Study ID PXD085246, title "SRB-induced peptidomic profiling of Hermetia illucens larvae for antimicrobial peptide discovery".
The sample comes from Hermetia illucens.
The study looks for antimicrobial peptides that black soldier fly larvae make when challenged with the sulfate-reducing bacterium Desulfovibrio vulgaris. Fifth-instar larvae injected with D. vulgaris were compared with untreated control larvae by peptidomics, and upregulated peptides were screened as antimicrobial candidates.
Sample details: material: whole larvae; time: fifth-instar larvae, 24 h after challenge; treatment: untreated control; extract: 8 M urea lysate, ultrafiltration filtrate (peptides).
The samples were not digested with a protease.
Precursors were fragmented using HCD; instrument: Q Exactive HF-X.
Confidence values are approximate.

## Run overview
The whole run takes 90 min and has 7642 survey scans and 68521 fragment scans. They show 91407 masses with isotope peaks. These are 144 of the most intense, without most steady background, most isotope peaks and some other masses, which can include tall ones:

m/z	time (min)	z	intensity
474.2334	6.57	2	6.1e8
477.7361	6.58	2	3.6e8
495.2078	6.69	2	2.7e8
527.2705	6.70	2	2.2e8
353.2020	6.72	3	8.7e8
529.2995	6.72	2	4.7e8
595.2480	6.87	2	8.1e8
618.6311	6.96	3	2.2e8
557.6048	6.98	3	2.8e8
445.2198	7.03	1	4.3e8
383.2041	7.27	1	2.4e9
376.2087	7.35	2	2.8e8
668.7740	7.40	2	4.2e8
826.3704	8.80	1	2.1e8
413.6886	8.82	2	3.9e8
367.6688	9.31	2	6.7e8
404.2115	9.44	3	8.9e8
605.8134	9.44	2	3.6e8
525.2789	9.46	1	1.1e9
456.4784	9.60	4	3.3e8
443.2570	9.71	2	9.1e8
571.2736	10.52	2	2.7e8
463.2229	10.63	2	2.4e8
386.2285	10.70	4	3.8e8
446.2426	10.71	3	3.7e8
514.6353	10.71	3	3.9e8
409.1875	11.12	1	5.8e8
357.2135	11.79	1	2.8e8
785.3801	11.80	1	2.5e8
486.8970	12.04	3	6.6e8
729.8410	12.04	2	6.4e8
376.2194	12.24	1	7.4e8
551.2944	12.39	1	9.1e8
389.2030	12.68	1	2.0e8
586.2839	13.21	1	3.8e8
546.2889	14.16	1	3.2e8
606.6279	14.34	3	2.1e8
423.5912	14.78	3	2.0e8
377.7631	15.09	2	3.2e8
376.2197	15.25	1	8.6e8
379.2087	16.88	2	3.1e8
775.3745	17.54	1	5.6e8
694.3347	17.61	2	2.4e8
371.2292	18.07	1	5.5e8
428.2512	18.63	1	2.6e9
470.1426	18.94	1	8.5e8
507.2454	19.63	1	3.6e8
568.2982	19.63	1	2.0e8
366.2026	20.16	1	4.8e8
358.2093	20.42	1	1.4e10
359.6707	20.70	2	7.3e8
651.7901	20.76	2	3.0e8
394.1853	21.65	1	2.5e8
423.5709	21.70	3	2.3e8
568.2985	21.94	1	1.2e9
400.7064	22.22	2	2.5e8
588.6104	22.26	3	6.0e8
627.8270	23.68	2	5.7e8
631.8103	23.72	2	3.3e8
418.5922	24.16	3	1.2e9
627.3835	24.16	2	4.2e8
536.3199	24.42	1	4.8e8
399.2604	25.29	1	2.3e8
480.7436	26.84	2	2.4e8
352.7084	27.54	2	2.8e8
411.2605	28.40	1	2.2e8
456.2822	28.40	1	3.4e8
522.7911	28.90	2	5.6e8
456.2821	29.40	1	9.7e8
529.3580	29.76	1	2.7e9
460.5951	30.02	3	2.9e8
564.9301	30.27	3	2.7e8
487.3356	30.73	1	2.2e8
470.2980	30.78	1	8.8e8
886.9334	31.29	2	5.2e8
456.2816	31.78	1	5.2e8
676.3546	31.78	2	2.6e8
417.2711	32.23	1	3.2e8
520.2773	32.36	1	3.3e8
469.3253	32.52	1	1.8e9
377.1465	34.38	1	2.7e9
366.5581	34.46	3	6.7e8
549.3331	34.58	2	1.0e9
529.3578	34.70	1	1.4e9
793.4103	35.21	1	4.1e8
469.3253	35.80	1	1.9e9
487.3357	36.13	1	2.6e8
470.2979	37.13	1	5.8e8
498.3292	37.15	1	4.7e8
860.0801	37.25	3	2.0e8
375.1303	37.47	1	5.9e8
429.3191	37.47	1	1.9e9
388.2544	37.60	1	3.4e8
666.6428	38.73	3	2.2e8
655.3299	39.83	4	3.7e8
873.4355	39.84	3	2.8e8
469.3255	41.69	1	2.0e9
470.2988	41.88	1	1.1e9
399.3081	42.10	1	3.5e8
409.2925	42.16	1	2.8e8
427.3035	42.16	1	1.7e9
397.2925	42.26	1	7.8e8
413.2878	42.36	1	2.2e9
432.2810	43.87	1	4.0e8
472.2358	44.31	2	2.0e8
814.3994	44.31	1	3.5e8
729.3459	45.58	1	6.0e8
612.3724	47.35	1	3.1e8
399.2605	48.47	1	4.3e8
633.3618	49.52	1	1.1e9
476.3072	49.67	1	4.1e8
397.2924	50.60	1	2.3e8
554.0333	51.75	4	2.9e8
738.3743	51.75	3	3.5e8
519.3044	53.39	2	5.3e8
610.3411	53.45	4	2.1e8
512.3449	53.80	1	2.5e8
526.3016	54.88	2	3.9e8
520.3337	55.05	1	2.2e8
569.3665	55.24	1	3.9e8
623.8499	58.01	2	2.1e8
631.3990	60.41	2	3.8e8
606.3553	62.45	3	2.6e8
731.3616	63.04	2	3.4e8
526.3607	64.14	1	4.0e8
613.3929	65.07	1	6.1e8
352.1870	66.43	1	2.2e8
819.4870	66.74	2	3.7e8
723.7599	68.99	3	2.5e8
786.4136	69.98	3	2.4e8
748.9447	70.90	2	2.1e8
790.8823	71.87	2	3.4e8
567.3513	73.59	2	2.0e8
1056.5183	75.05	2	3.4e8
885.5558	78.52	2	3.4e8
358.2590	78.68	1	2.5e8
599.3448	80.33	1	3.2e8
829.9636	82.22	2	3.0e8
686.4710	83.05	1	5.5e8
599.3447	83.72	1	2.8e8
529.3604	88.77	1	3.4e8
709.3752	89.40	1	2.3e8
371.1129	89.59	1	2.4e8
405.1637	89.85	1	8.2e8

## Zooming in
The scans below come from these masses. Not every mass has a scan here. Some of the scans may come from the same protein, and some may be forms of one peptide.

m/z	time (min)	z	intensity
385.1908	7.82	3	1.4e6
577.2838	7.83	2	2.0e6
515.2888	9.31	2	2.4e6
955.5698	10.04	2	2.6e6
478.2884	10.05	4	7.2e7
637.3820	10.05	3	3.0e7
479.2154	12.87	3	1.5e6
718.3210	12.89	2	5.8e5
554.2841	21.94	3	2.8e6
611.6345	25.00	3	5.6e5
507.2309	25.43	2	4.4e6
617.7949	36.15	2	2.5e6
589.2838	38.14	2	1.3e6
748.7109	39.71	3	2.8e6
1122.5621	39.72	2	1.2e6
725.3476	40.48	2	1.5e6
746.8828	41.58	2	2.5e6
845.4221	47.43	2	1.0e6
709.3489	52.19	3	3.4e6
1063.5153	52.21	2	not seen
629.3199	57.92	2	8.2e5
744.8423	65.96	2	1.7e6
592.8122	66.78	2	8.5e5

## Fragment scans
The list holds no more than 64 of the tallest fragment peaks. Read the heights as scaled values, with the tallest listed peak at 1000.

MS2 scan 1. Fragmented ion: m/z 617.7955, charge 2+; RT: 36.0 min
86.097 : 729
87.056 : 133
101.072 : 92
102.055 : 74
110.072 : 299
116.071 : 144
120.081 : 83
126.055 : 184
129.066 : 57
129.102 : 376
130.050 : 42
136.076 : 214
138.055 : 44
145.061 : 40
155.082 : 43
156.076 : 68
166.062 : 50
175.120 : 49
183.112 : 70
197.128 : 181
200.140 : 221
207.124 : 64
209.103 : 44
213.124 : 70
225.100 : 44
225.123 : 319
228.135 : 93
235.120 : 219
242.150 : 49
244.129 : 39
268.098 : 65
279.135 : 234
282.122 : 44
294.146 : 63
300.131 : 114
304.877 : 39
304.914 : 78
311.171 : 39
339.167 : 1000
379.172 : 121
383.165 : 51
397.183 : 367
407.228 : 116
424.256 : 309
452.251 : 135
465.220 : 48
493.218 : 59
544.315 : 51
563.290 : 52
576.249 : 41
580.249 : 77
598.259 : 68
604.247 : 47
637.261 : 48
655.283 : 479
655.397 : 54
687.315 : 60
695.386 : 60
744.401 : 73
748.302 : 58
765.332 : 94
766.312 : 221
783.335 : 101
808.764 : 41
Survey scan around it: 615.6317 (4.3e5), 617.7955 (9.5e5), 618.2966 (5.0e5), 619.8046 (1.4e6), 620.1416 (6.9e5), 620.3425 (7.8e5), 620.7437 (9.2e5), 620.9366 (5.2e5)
Shortlist:
1) [-17.0265]-QLNIQGGGSPHSG: 0.99
Fragment matches: 86.097 (imm L/I); 87.056 (imm N); 101.072 (imm Q); 110.072 (imm H); 145.061 (y2-18); 197.128 (a2); 200.140 (internal-LN-28); 207.124 (internal-PH-28); 225.100 (internal-HS); 225.123 (b2); 228.135 (internal-LN); 235.120 (internal-PH); 242.150 (internal-IQ); 282.122 (y3-18); 300.131 (y3); 311.171 (a3); 339.167 (b3); 379.172 (y4-18); 383.165 (y9-18^2); 397.183 (y4); 424.256 (a4); 452.251 (b4); 580.249 (y7-18); 598.259 (y7); 655.283 (y8); 765.332 (y9-18); 766.312 (y9-17); 783.335 (y9)

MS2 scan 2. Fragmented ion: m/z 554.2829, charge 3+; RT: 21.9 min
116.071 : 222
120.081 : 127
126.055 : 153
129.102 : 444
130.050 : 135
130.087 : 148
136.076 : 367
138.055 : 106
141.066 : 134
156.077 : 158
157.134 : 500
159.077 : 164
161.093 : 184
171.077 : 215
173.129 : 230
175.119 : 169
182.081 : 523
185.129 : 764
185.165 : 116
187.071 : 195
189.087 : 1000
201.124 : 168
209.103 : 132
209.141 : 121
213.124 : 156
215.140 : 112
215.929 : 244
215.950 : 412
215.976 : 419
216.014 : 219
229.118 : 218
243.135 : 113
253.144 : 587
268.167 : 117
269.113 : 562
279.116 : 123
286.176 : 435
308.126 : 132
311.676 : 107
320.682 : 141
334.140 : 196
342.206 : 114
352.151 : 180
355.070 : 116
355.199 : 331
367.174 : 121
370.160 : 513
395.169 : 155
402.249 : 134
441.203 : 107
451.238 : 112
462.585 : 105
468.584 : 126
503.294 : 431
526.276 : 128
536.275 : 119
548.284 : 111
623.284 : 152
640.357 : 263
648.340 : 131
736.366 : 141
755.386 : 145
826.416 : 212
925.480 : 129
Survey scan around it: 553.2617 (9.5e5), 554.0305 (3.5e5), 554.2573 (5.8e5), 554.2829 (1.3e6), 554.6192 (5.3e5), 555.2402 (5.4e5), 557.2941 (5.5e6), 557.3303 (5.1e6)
Shortlist:
1) GEAHVEIVADHTVQR: 0.99
Fragment matches: 159.077 (a2); 175.119 (y1); 187.071 (b2); 311.676 (y5-18^2); 320.682 (y5^2); 367.174 (a4); 395.169 (b4); 402.249 (y3); 468.584 (y12^3); 503.294 (y4); 548.284 (precursor-18^3); 623.284 (b6); 640.357 (y5); 736.366 (b7); 755.386 (y6); 826.416 (y7); 925.480 (y8)

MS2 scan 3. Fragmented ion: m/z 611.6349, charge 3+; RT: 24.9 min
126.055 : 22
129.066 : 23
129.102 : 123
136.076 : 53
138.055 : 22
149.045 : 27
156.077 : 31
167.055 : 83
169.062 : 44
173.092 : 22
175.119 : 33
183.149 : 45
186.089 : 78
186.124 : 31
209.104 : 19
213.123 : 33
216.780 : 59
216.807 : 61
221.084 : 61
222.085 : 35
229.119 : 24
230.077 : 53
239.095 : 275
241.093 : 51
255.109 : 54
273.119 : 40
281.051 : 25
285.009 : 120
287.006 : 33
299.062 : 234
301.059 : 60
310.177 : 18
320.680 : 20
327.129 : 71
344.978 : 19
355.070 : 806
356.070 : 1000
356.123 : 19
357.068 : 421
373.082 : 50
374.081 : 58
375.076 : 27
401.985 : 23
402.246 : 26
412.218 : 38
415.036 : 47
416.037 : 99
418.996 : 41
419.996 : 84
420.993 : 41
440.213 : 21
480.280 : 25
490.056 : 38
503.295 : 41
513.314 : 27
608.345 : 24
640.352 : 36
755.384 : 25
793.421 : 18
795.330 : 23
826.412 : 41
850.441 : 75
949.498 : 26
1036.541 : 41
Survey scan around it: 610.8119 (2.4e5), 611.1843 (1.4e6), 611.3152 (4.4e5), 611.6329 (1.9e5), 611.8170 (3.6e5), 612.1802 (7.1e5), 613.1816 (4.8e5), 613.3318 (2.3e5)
Compared with scan 2, this peptide measures about 172.06 Da heavier. Recurring here: that scan's y1, y3, y4, y5, y5^2, y6 and y7. Shifted by that mass: that scan's b6 to 795.330 (b8 here).
Shortlist:
1) GDGEAHVEIVADHTVQR: 0.90
Fragment matches: 175.119 (y1); 230.077 (b3); 320.680 (y5^2); 402.246 (y3); 503.295 (y4); 640.352 (y5); 755.384 (y6); 795.330 (b8); 826.412 (y7)

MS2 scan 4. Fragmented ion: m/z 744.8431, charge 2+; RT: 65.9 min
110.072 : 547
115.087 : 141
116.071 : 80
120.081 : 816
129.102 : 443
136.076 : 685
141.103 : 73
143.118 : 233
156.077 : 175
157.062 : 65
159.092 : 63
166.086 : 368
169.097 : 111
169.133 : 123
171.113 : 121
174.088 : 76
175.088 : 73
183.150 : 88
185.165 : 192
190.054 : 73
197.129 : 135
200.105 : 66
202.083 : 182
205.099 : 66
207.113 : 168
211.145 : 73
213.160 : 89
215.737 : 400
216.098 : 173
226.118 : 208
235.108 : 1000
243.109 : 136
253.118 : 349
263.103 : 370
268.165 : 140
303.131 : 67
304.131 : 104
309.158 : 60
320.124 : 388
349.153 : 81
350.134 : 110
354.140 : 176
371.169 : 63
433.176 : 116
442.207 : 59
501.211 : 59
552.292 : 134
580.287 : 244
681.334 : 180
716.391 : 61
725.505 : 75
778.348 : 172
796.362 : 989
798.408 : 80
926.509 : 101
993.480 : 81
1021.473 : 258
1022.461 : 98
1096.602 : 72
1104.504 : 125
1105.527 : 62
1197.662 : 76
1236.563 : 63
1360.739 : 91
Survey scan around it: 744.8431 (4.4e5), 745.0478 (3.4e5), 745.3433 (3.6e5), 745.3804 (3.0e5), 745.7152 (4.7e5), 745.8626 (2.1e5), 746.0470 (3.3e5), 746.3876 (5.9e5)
Shortlist:
1) [-17.0265]-QLAFHTDPQTNSF: 0.99
Fragment matches: 110.072 (imm H); 120.081 (imm F); 166.086 (y1); 174.088 (internal-NS-28); 197.129 (a2); 202.083 (internal-NS); 207.113 (b2-18); 216.098 (internal-TN); 226.118 (internal-PQ); 235.108 (y2-18); 253.118 (y2); 268.165 (a3); 303.131 (internal-TNS); 349.153 (y3-18); 350.134 (y3-17); 354.140 (internal-HTD); 501.211 (internal-FHTD); 552.292 (a5); 580.287 (b5); 681.334 (b6); 778.348 (b7-18); 796.362 (b7); 993.480 (a9); 1021.473 (b9); 1104.504 (b10-18); 1236.563 (b11)

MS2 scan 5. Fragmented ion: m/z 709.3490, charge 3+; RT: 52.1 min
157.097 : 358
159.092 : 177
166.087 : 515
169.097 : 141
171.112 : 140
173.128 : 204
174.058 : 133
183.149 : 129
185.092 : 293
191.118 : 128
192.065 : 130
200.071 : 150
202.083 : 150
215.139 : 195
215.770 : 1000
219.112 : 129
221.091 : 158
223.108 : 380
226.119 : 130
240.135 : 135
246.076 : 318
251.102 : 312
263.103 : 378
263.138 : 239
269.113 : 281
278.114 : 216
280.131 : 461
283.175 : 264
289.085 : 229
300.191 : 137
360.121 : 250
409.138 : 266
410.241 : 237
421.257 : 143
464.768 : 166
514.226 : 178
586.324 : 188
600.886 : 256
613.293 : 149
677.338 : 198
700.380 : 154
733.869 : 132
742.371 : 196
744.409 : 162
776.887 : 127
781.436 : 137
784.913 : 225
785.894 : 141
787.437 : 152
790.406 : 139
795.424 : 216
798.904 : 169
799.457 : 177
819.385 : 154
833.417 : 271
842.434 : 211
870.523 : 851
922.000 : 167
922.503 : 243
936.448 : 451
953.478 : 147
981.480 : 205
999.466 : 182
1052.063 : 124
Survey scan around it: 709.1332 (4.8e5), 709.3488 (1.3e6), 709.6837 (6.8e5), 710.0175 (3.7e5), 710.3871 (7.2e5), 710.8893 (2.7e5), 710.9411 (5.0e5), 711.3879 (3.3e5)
Shortlist:
1) SPSNQVSHVKFASGGLSYNF: 0.90
Fragment matches: 157.097 (a2); 166.087 (y1); 185.092 (b2); 202.083 (internal-SGG); 263.103 (y2-17); 280.131 (y2); 514.226 (b5); 613.293 (b6); 733.869 (b15-17^2); 742.371 (b15^2); 790.406 (b16-17^2); 798.904 (b16^2); 819.385 (b8-18); 833.417 (b17-18^2); 842.434 (b17^2); 936.448 (b9)

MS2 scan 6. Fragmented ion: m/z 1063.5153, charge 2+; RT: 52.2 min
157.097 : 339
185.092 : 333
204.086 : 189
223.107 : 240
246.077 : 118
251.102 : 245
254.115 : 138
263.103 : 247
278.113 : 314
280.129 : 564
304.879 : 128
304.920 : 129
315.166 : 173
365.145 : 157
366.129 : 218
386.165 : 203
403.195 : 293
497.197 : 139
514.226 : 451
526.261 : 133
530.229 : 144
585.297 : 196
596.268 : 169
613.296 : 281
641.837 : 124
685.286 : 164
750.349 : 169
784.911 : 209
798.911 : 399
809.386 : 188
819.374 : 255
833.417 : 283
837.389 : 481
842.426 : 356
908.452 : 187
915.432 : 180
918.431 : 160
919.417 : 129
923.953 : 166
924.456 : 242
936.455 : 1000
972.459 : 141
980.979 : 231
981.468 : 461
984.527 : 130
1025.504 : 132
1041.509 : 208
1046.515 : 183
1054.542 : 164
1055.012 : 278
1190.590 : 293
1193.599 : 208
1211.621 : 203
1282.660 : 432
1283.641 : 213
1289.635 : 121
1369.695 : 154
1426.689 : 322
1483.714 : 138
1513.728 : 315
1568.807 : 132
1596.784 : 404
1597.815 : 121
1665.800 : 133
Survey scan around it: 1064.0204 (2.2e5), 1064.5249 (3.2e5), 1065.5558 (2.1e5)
The same neutral mass as scan 5, in a different charge state and at about the same time. The peaks in common include that scan's b2, b5, b6, b9, b16^2, b17^2 and y2.
Shortlist:
1) SPSNQVSHVKFASGGLSYNF: 0.99
Fragment matches: 157.097 (a2); 185.092 (b2); 223.107 (internal-SY-28); 251.102 (internal-SY); 254.115 (b3-18); 263.103 (y2-17); 278.113 (internal-YN); 280.129 (y2); 315.166 (internal-QVS); 365.145 (internal-SYN); 386.165 (b4); 497.197 (b5-17); 514.226 (b5); 526.261 (internal-PSNQV); 530.229 (y4); 585.297 (a6); 596.268 (b6-17); 613.296 (b6); 641.837 (b12^2); 798.911 (b16^2); 809.386 (a8); 819.374 (b8-18); 833.417 (b17-18^2); 837.389 (b8); 842.426 (b17^2); 915.432 (y9); 918.431 (b9-18); 919.417 (b9-17); 923.953 (b18^2); 924.456 (b18^2 isotope); 936.455 (b9); 972.459 (b19-17^2); 980.979 (b19^2); 1055.012 (precursor-17^2); 1190.590 (y11); 1193.599 (b11-18); 1211.621 (b11); 1282.660 (b12); 1289.635 (y12); 1369.695 (b13); 1426.689 (b14); 1483.714 (b15); 1513.728 (y14); 1596.784 (b16)

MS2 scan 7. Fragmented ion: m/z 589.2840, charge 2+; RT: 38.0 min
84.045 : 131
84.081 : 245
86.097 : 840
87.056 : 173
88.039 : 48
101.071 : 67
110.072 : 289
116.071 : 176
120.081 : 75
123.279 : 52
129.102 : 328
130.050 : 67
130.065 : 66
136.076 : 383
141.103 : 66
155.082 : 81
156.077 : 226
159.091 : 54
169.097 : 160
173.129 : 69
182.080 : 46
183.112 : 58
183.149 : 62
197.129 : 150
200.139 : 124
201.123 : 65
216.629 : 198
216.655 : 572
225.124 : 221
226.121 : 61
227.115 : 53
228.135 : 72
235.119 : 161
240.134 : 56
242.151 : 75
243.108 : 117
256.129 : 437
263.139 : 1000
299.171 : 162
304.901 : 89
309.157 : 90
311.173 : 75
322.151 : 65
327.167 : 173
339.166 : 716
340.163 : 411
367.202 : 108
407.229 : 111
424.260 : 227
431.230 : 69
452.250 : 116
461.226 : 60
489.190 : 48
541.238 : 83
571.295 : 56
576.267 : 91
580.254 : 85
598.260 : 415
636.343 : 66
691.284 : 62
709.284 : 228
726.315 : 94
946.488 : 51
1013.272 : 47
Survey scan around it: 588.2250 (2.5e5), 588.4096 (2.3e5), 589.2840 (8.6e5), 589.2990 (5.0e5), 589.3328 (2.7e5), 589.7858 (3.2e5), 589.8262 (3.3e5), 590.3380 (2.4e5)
Compared with scan 1, the neutral mass is about 57.02 Da lighter. The peaks in common include that scan's b2, b3 and b4. Moved by the same mass: that scan's y3 to 243.108 (y2 here), y4 to 340.163 (y3 here), y7 to 541.238 (y6 here), y8 to 598.260 (y7 here), y9 to 726.315 (y8 here).
Shortlist:
1) [-17.0265]-QLNIQGGGSPHS: 0.98
Fragment matches: 84.045 (a1); 86.097 (imm L/I); 87.056 (imm N); 88.039 (y1-18); 101.071 (imm Q); 110.072 (imm H); 197.129 (a2); 225.124 (b2); 243.108 (y2); 299.171 (internal-IQG); 311.173 (a3); 322.151 (y3-18); 339.166 (b3); 340.163 (y3); 452.250 (b4); 541.238 (y6); 580.254 (y7-18); 598.260 (y7); 709.284 (y8-17); 726.315 (y8)

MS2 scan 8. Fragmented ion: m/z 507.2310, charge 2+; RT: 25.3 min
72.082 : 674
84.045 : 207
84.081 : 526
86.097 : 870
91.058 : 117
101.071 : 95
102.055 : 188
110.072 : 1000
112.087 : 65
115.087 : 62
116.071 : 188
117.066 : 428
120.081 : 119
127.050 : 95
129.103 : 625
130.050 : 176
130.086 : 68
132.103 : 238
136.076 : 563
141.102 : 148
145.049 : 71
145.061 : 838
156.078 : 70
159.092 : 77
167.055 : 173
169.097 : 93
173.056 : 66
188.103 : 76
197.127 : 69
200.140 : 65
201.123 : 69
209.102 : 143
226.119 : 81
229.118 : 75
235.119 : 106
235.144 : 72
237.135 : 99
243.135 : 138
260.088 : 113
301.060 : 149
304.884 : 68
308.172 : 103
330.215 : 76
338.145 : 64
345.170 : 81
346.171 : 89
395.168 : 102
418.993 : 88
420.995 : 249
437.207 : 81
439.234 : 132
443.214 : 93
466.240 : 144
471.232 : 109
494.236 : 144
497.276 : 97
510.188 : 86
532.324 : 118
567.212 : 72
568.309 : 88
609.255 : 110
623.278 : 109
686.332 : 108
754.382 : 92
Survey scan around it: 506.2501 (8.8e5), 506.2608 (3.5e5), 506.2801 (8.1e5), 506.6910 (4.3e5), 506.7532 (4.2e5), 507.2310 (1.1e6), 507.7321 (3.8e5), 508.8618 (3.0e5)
Shortlist:
1) SGDGEAHVEI: 0.85
Fragment matches: 72.082 (imm V); 84.045 (imm E-18); 86.097 (imm L/I); 102.055 (imm E); 110.072 (imm H); 117.066 (a2); 127.050 (b2-18); 132.103 (y1); 145.061 (b2); 173.056 (internal-GD); 201.123 (internal-VE-28); 209.102 (internal-AH); 229.118 (internal-VE); 237.135 (internal-HV); 243.135 (y2-18); 260.088 (b3); 308.172 (internal-AHV); 338.145 (internal-EAH); 395.168 (internal-GEAH); 497.276 (y4); 568.309 (y5); 754.382 (y7)

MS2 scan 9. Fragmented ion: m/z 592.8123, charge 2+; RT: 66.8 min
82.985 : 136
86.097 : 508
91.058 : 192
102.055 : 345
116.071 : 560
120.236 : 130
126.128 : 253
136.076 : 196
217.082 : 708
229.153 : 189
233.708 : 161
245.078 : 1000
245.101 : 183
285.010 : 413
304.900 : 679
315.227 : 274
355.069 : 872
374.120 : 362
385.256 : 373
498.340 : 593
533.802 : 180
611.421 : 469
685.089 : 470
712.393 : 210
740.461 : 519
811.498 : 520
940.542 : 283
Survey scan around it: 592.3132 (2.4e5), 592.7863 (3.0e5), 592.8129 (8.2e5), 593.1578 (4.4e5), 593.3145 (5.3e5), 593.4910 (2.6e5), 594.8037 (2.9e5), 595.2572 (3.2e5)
Shortlist:
1) DEEAELLRLP: 0.99
Fragment matches: 86.097 (imm L/I); 102.055 (imm E); 116.071 (y1); 217.082 (a2); 229.153 (y2); 245.078 (b2); 374.120 (b3); 385.256 (y3); 498.340 (y4); 611.421 (y5); 740.461 (y6); 811.498 (y7); 940.542 (y8)

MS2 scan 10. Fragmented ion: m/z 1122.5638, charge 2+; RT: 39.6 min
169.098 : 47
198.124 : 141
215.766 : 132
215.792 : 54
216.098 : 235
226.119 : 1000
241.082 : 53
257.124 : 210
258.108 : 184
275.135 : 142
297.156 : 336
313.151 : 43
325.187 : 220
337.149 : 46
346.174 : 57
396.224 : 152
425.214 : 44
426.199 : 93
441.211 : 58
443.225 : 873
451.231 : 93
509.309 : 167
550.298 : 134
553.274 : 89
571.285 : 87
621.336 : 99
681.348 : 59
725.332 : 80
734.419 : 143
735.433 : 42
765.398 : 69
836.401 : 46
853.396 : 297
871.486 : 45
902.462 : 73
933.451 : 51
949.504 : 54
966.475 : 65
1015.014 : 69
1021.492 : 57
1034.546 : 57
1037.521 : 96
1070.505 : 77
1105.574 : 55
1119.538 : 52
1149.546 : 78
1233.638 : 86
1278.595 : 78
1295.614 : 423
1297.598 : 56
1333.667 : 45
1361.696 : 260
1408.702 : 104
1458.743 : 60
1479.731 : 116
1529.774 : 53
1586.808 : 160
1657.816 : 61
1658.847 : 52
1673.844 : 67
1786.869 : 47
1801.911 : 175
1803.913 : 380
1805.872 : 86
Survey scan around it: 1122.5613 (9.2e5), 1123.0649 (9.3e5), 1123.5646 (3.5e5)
Shortlist:
1) SQPQPQVALPQHYAQQPAQQ: 0.99
Fragment matches: 169.098 (internal-PA); 198.124 (internal-QP-28); 216.098 (b2); 226.119 (internal-QP); 257.124 (y2-18); 258.108 (y2-17); 275.135 (y2); 297.156 (internal-QPA); 313.151 (b3); 325.187 (internal-PQV); 346.174 (y3); 396.224 (internal-PQVA); 425.214 (y4-18); 426.199 (y4-17); 441.211 (b4); 443.225 (y4); 451.231 (internal-QPQP); 509.309 (internal-PQVAL); 550.298 (internal-PQPQV); 571.285 (y5); 621.336 (internal-PQPQVA); 765.398 (b7); 902.462 (y16^2); 933.451 (y8); 949.504 (b9); 1015.014 (y18^2); 1070.505 (y9); 1278.595 (y11-17); 1295.614 (y11); 1408.702 (y12); 1479.731 (y13); 1673.844 (b15); 1786.869 (y16-17); 1801.911 (b16); 1803.913 (y16)

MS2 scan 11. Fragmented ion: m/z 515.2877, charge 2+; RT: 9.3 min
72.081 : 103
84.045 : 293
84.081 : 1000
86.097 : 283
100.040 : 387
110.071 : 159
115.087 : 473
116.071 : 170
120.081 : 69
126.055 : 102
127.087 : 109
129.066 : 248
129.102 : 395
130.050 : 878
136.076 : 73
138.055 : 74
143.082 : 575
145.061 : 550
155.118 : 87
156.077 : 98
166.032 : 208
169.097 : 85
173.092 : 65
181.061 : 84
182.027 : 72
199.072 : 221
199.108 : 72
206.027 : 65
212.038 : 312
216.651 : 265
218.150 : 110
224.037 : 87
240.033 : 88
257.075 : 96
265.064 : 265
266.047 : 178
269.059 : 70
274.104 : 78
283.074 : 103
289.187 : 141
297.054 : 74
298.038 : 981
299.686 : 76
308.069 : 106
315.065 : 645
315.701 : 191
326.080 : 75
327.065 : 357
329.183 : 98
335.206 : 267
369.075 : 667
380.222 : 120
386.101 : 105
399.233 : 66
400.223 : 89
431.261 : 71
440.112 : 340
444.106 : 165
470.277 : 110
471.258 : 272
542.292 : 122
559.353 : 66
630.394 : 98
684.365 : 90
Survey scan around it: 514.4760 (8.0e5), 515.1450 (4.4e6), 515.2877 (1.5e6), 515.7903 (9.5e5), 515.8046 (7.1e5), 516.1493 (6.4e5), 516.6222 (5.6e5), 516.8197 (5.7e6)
Shortlist:
1) KAEAAAAQAAK: 0.90
Fragment matches: 84.045 (imm E-18); 84.081 (imm K-17); 129.102 (y1-18); 218.150 (y2); 289.187 (y3); 329.183 (b3); 399.233 (y4-18); 400.223 (b4); 471.258 (b5); 542.292 (b6); 684.365 (y8-17)

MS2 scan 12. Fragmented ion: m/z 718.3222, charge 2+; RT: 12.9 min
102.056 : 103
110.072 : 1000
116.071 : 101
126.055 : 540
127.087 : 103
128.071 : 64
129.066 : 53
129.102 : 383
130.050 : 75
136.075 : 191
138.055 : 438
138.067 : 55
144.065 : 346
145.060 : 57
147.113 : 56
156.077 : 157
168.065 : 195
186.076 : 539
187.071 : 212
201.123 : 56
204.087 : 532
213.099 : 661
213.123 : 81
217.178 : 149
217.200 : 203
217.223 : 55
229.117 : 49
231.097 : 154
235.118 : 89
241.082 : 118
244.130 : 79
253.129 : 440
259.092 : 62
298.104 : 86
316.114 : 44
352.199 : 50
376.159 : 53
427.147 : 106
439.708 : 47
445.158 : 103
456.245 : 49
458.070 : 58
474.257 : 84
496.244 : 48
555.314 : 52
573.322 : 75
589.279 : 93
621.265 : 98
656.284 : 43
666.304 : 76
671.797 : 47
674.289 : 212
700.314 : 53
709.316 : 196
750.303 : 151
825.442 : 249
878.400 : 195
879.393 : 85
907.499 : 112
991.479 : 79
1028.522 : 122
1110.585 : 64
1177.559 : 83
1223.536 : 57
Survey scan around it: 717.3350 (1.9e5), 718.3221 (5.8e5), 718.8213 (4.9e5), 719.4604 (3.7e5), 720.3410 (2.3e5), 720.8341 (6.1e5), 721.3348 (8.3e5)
Shortlist:
1) EEGEIKESASYHG: 0.99
Fragment matches: 102.056 (a1); 110.072 (imm H); 136.075 (imm Y); 213.099 (y2); 231.097 (a2); 241.082 (b2-18); 259.092 (b2); 298.104 (b3-18); 316.114 (b3); 376.159 (y3); 427.147 (b4-18); 439.708 (y8^2); 445.158 (b4); 496.244 (y9^2); 589.279 (y11^2); 621.265 (y6); 671.797 (b12-18^2); 709.316 (precursor-18^2); 750.303 (y7); 878.400 (y8); 991.479 (y9); 1177.559 (y11); 1223.536 (b11)

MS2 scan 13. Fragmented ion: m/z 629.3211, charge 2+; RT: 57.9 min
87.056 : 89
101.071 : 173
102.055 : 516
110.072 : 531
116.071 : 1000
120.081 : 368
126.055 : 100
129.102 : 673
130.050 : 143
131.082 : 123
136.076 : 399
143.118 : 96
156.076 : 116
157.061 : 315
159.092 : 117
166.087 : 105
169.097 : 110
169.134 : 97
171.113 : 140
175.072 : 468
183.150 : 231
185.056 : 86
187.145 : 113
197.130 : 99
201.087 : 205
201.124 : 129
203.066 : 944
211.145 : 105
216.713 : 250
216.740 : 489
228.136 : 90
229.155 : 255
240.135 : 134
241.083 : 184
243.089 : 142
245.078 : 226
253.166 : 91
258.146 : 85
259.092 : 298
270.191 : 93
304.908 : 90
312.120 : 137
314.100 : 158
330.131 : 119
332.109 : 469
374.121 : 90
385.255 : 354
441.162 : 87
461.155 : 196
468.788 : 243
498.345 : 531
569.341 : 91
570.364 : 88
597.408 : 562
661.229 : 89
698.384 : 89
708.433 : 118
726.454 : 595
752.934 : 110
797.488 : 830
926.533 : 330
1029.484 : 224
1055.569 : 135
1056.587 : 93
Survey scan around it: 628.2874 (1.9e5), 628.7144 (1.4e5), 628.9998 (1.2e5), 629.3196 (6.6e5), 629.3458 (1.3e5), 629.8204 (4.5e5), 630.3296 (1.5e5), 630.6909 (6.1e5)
Shortlist:
1) SDEEAEVLRLP: 0.99
Fragment matches: 102.055 (imm E); 116.071 (y1); 175.072 (a2); 185.056 (b2-18); 201.087 (internal-EA); 203.066 (b2); 211.145 (y2-18); 229.155 (y2); 241.083 (internal-EE-18); 245.078 (internal-DE); 259.092 (internal-EE); 270.191 (internal-LR); 312.120 (internal-EEA-18); 314.100 (b3-18); 330.131 (internal-EEA); 332.109 (b3); 374.121 (internal-DEE); 385.255 (y3); 461.155 (b4); 498.345 (y4); 597.408 (y5); 661.229 (b6); 708.433 (y6-18); 726.454 (y6); 797.488 (y7); 926.533 (y8); 1029.484 (b9); 1055.569 (y9)

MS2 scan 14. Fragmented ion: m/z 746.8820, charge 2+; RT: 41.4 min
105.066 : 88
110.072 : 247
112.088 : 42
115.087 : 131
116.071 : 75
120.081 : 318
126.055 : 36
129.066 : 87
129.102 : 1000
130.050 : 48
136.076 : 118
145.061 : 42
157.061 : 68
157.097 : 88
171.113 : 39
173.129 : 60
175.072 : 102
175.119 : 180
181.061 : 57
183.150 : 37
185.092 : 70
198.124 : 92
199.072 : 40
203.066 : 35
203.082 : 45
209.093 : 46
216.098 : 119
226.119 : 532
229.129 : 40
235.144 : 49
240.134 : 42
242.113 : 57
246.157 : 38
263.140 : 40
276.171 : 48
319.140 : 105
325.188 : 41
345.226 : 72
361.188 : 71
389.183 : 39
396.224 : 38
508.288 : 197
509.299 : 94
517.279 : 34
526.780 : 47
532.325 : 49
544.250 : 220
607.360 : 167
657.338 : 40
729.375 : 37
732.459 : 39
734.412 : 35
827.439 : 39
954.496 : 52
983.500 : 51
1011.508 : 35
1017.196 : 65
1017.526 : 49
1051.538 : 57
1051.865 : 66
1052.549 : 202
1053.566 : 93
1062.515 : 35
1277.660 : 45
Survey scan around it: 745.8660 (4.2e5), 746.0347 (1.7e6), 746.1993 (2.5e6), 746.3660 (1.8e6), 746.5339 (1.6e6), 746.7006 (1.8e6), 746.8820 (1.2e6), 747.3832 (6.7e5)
Compared with scan 10, this peptide measures about 751.36 Da lighter. Recurring here: scan 10's b2. Moved by the same mass, divided by the ion's charge: scan 10's y9 to 319.140 (y2 here), y11 to 544.250 (y4 here), y12 to 657.338 (y5 here), y16 to 1052.549 (y9 here), y16^2 to 526.780 (y9^2 here).
Shortlist:
1) SQPQPQVALPQHY: 0.90
Fragment matches: 110.072 (imm H); 136.076 (imm Y); 199.072 (b2-17); 216.098 (b2); 319.140 (y2); 526.780 (y9^2); 544.250 (y4); 657.338 (y5); 827.439 (y7); 1052.549 (y9); 1277.660 (y11)

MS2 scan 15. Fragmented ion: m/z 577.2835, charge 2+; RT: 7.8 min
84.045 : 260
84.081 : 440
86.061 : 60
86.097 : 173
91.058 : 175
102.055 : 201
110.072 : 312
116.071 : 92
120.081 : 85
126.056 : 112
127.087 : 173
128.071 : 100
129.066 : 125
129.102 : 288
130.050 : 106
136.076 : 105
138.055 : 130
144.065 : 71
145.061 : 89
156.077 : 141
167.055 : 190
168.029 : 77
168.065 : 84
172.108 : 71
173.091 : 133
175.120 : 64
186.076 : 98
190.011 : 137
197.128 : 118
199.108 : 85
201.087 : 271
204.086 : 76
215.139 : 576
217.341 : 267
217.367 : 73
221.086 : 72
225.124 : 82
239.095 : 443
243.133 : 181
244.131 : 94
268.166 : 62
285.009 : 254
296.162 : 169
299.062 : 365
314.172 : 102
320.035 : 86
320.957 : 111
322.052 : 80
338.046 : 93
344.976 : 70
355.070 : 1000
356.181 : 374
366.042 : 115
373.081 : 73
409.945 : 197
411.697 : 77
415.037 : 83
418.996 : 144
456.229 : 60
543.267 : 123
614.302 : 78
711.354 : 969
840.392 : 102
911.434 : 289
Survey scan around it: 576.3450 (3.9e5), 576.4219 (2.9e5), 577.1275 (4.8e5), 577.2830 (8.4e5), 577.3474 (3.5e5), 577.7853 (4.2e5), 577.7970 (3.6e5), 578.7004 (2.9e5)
Shortlist:
1) EIAEPASSHGR: 0.99
Fragment matches: 84.045 (imm E-18); 86.097 (imm L/I); 102.055 (a1); 110.072 (imm H); 175.120 (y1); 215.139 (a2); 225.124 (b2-18); 243.133 (b2); 296.162 (b3-18); 314.172 (b3); 356.181 (y7^2); 411.697 (y8-18^2); 456.229 (y4); 543.267 (y5); 614.302 (y6); 711.354 (y7); 840.392 (y8); 911.434 (y9)

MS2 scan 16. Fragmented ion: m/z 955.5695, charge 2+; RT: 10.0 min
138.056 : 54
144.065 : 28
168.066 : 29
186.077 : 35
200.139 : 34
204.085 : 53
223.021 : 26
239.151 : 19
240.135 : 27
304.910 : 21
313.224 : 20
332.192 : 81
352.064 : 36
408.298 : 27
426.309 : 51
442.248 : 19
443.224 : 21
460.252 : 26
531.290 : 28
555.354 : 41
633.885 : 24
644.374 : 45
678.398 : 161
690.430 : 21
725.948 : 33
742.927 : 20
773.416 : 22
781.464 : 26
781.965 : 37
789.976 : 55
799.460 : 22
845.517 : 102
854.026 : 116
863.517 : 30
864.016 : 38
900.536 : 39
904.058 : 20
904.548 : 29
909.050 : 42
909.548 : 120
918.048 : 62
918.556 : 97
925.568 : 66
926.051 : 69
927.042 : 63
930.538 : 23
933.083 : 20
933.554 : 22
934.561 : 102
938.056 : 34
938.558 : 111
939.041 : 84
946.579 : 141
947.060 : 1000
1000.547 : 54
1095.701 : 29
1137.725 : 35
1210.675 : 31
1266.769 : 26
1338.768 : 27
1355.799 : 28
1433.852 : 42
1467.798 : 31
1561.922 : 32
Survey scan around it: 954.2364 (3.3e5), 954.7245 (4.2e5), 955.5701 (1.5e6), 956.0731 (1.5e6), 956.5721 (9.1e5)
Shortlist:
1) IAKLEKARARELAQKQG: 0.99
Fragment matches: 200.139 (internal-AK); 313.224 (b3); 332.192 (y3); 408.298 (b4-18); 426.309 (b4); 443.224 (y4-17); 460.252 (y4); 531.290 (y5); 555.354 (b5); 633.885 (b11^2); 644.374 (y6); 678.398 (y12^2); 690.430 (b12^2); 725.948 (b13^2); 742.927 (y13^2); 773.416 (y7); 781.464 (b14-17^2); 781.965 (b14-17^2 isotope); 789.976 (b14^2); 799.460 (y14^2); 845.517 (b15-17^2); 854.026 (b15^2); 863.517 (y15^2); 864.016 (y15^2 isotope); 909.050 (b16-18^2); 909.548 (b16-17^2); 918.048 (b16^2); 918.556 (b16^2 isotope); 947.060 (precursor-17^2); 1000.547 (y9); 1137.725 (b10); 1210.675 (y11-17); 1266.769 (b11); 1338.768 (y12-17); 1355.799 (y12); 1433.852 (b13-17); 1467.798 (y13-17); 1561.922 (b14-17)

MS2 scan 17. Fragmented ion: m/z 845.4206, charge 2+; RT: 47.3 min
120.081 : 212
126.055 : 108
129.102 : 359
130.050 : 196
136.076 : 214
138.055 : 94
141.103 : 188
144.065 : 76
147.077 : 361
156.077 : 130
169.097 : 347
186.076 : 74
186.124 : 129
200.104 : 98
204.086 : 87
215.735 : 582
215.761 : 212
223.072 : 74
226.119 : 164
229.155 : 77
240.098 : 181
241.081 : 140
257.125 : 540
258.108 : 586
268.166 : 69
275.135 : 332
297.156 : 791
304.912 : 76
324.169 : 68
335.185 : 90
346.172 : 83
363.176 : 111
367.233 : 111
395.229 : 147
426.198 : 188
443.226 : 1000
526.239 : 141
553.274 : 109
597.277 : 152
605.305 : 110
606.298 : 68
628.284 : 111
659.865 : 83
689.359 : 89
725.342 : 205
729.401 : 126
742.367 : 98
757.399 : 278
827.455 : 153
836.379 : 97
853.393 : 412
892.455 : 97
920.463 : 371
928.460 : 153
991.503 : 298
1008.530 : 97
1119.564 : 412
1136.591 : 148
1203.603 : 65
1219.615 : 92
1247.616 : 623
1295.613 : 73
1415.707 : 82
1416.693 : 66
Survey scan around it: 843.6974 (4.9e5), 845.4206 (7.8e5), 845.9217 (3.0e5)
Against scan 10, the neutral mass is about 554.29 Da lighter. Shared peaks include scan 10's y2, y3, y4 and y11. Moved by the same mass: scan 10's b15 to 1119.564 (b10 here), b16 to 1247.616 (b11 here).
Shortlist:
1) [-17.0265]-QVALPQHYAQQPAQQ: 0.99
Fragment matches: 130.050 (y1-17); 136.076 (imm Y); 141.103 (internal-PA-28); 147.077 (y1); 169.097 (internal-PA); 200.104 (internal-AQ); 226.119 (internal-PQ); 257.125 (y2-18); 258.108 (y2-17); 275.135 (y2); 297.156 (internal-QPA); 346.172 (y3); 363.176 (internal-PQH); 367.233 (a4); 395.229 (b4); 426.198 (y4-17); 443.226 (y4); 526.239 (internal-PQHY); 597.277 (internal-PQHYA); 725.342 (internal-PQHYAQ); 729.401 (a7); 757.399 (b7); 920.463 (b8); 991.503 (b9); 1119.564 (b10); 1219.615 (a11); 1247.616 (b11); 1295.613 (y11); 1415.707 (b13)

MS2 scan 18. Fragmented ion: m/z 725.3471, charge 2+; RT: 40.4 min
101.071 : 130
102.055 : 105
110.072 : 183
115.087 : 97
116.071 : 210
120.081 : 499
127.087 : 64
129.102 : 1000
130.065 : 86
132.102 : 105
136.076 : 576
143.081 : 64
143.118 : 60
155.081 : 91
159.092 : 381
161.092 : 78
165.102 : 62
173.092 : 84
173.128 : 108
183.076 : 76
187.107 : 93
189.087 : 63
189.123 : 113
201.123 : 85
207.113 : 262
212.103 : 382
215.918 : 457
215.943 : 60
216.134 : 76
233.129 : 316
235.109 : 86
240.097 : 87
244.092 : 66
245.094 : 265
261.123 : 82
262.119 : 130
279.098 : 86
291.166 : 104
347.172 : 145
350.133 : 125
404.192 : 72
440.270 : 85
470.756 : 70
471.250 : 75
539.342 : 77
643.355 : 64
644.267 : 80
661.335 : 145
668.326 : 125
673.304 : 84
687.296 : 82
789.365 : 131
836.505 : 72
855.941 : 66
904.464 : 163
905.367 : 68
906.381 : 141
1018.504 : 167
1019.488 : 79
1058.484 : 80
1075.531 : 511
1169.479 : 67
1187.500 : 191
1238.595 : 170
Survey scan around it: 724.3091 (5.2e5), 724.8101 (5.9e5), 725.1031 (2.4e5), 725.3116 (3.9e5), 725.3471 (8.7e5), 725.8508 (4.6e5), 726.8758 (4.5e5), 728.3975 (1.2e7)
Shortlist:
1) GGPYGNSRPNFGGGL: 0.99
Fragment matches: 120.081 (imm F); 132.102 (y1); 136.076 (imm Y); 189.123 (y2); 212.103 (b3); 262.119 (internal-FGG); 661.335 (y7); 668.326 (y13^2); 789.365 (b8); 904.464 (y9); 1018.504 (y10); 1075.531 (y11); 1238.595 (y12)

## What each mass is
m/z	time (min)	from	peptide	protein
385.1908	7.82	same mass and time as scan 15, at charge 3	EIAEPASSHGR	a variant or close relative of Diptericin 2 (A0AB39A6K8)
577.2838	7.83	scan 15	EIAEPASSHGR	a variant or close relative of Diptericin 2 (A0AB39A6K8)
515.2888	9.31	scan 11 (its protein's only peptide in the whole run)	KAEAAAAQAAK	Cysteine--tRNA ligase, cytoplasmic (A0A7R8UXE5) (rests on one peptide)
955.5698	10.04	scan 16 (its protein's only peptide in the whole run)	IAKLEKARARELAQKQG	60S ribosomal protein L7a (A0A7R8YZL8) (rests on one peptide)
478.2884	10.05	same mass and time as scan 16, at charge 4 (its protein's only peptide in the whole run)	IAKLEKARARELAQKQG	60S ribosomal protein L7a (A0A7R8YZL8) (rests on one peptide)
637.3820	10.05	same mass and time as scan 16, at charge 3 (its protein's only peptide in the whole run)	IAKLEKARARELAQKQG	60S ribosomal protein L7a (A0A7R8YZL8) (rests on one peptide)
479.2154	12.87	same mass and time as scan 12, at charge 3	EEGEIKESASYHG	Diptericin 2 (A0AB39A6K8)
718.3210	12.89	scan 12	EEGEIKESASYHG	Diptericin 2 (A0AB39A6K8)
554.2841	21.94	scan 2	GEAHVEIVADHTVQR	Diptericin 2 (A0AB39A6K8)
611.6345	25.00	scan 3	GDGEAHVEIVADHTVQR	Diptericin 2 (A0AB39A6K8)
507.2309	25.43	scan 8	SGDGEAHVEI	Diptericin 2 (A0AB39A6K8)
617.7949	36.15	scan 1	[-17.0265]-QLNIQGGGSPHSG	Diptericin 2 (A0AB39A6K8)
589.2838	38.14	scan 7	[-17.0265]-QLNIQGGGSPHS	Diptericin 2 (A0AB39A6K8)
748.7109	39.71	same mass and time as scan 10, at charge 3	SQPQPQVALPQHYAQQPAQQ	Uncharacterized protein (A0A7R8V1P6)
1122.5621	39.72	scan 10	SQPQPQVALPQHYAQQPAQQ	Uncharacterized protein (A0A7R8V1P6)
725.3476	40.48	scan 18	GGPYGNSRPNFGGGL	Diptericin 2 (A0AB39A6K8)
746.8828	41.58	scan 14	SQPQPQVALPQHY	Uncharacterized protein (A0A7R8V1P6)
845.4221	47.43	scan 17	[-17.0265]-QVALPQHYAQQPAQQ	Uncharacterized protein (A0A7R8V1P6)
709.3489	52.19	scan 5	SPSNQVSHVKFASGGLSYNF	Uncharacterized protein (A0A7R8V1P6)
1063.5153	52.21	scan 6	SPSNQVSHVKFASGGLSYNF	Uncharacterized protein (A0A7R8V1P6)
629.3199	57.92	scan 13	SDEEAEVLRLP	a variant or close relative of Diptericin 2 (A0AB39A6K8)
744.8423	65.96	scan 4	[-17.0265]-QLAFHTDPQTNSF	Uncharacterized protein (A0A7R8V1P6)
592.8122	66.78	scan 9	DEEAELLRLP	Diptericin 2 (A0AB39A6K8)

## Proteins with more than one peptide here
- Scans 1, 2, 3, 7, 8, 9, 12, 13, 15 and 18: 10 peptides of Diptericin 2 (A0AB39A6K8) or of its close relatives.
- Scans 4, 5, 6, 10, 14 and 17: 5 peptides of Uncharacterized protein (HERILL_LOCUS13034, A0A7R8V1P6). These scans cover residues 26-38, 69-88 and 169-188 of its 188 residues.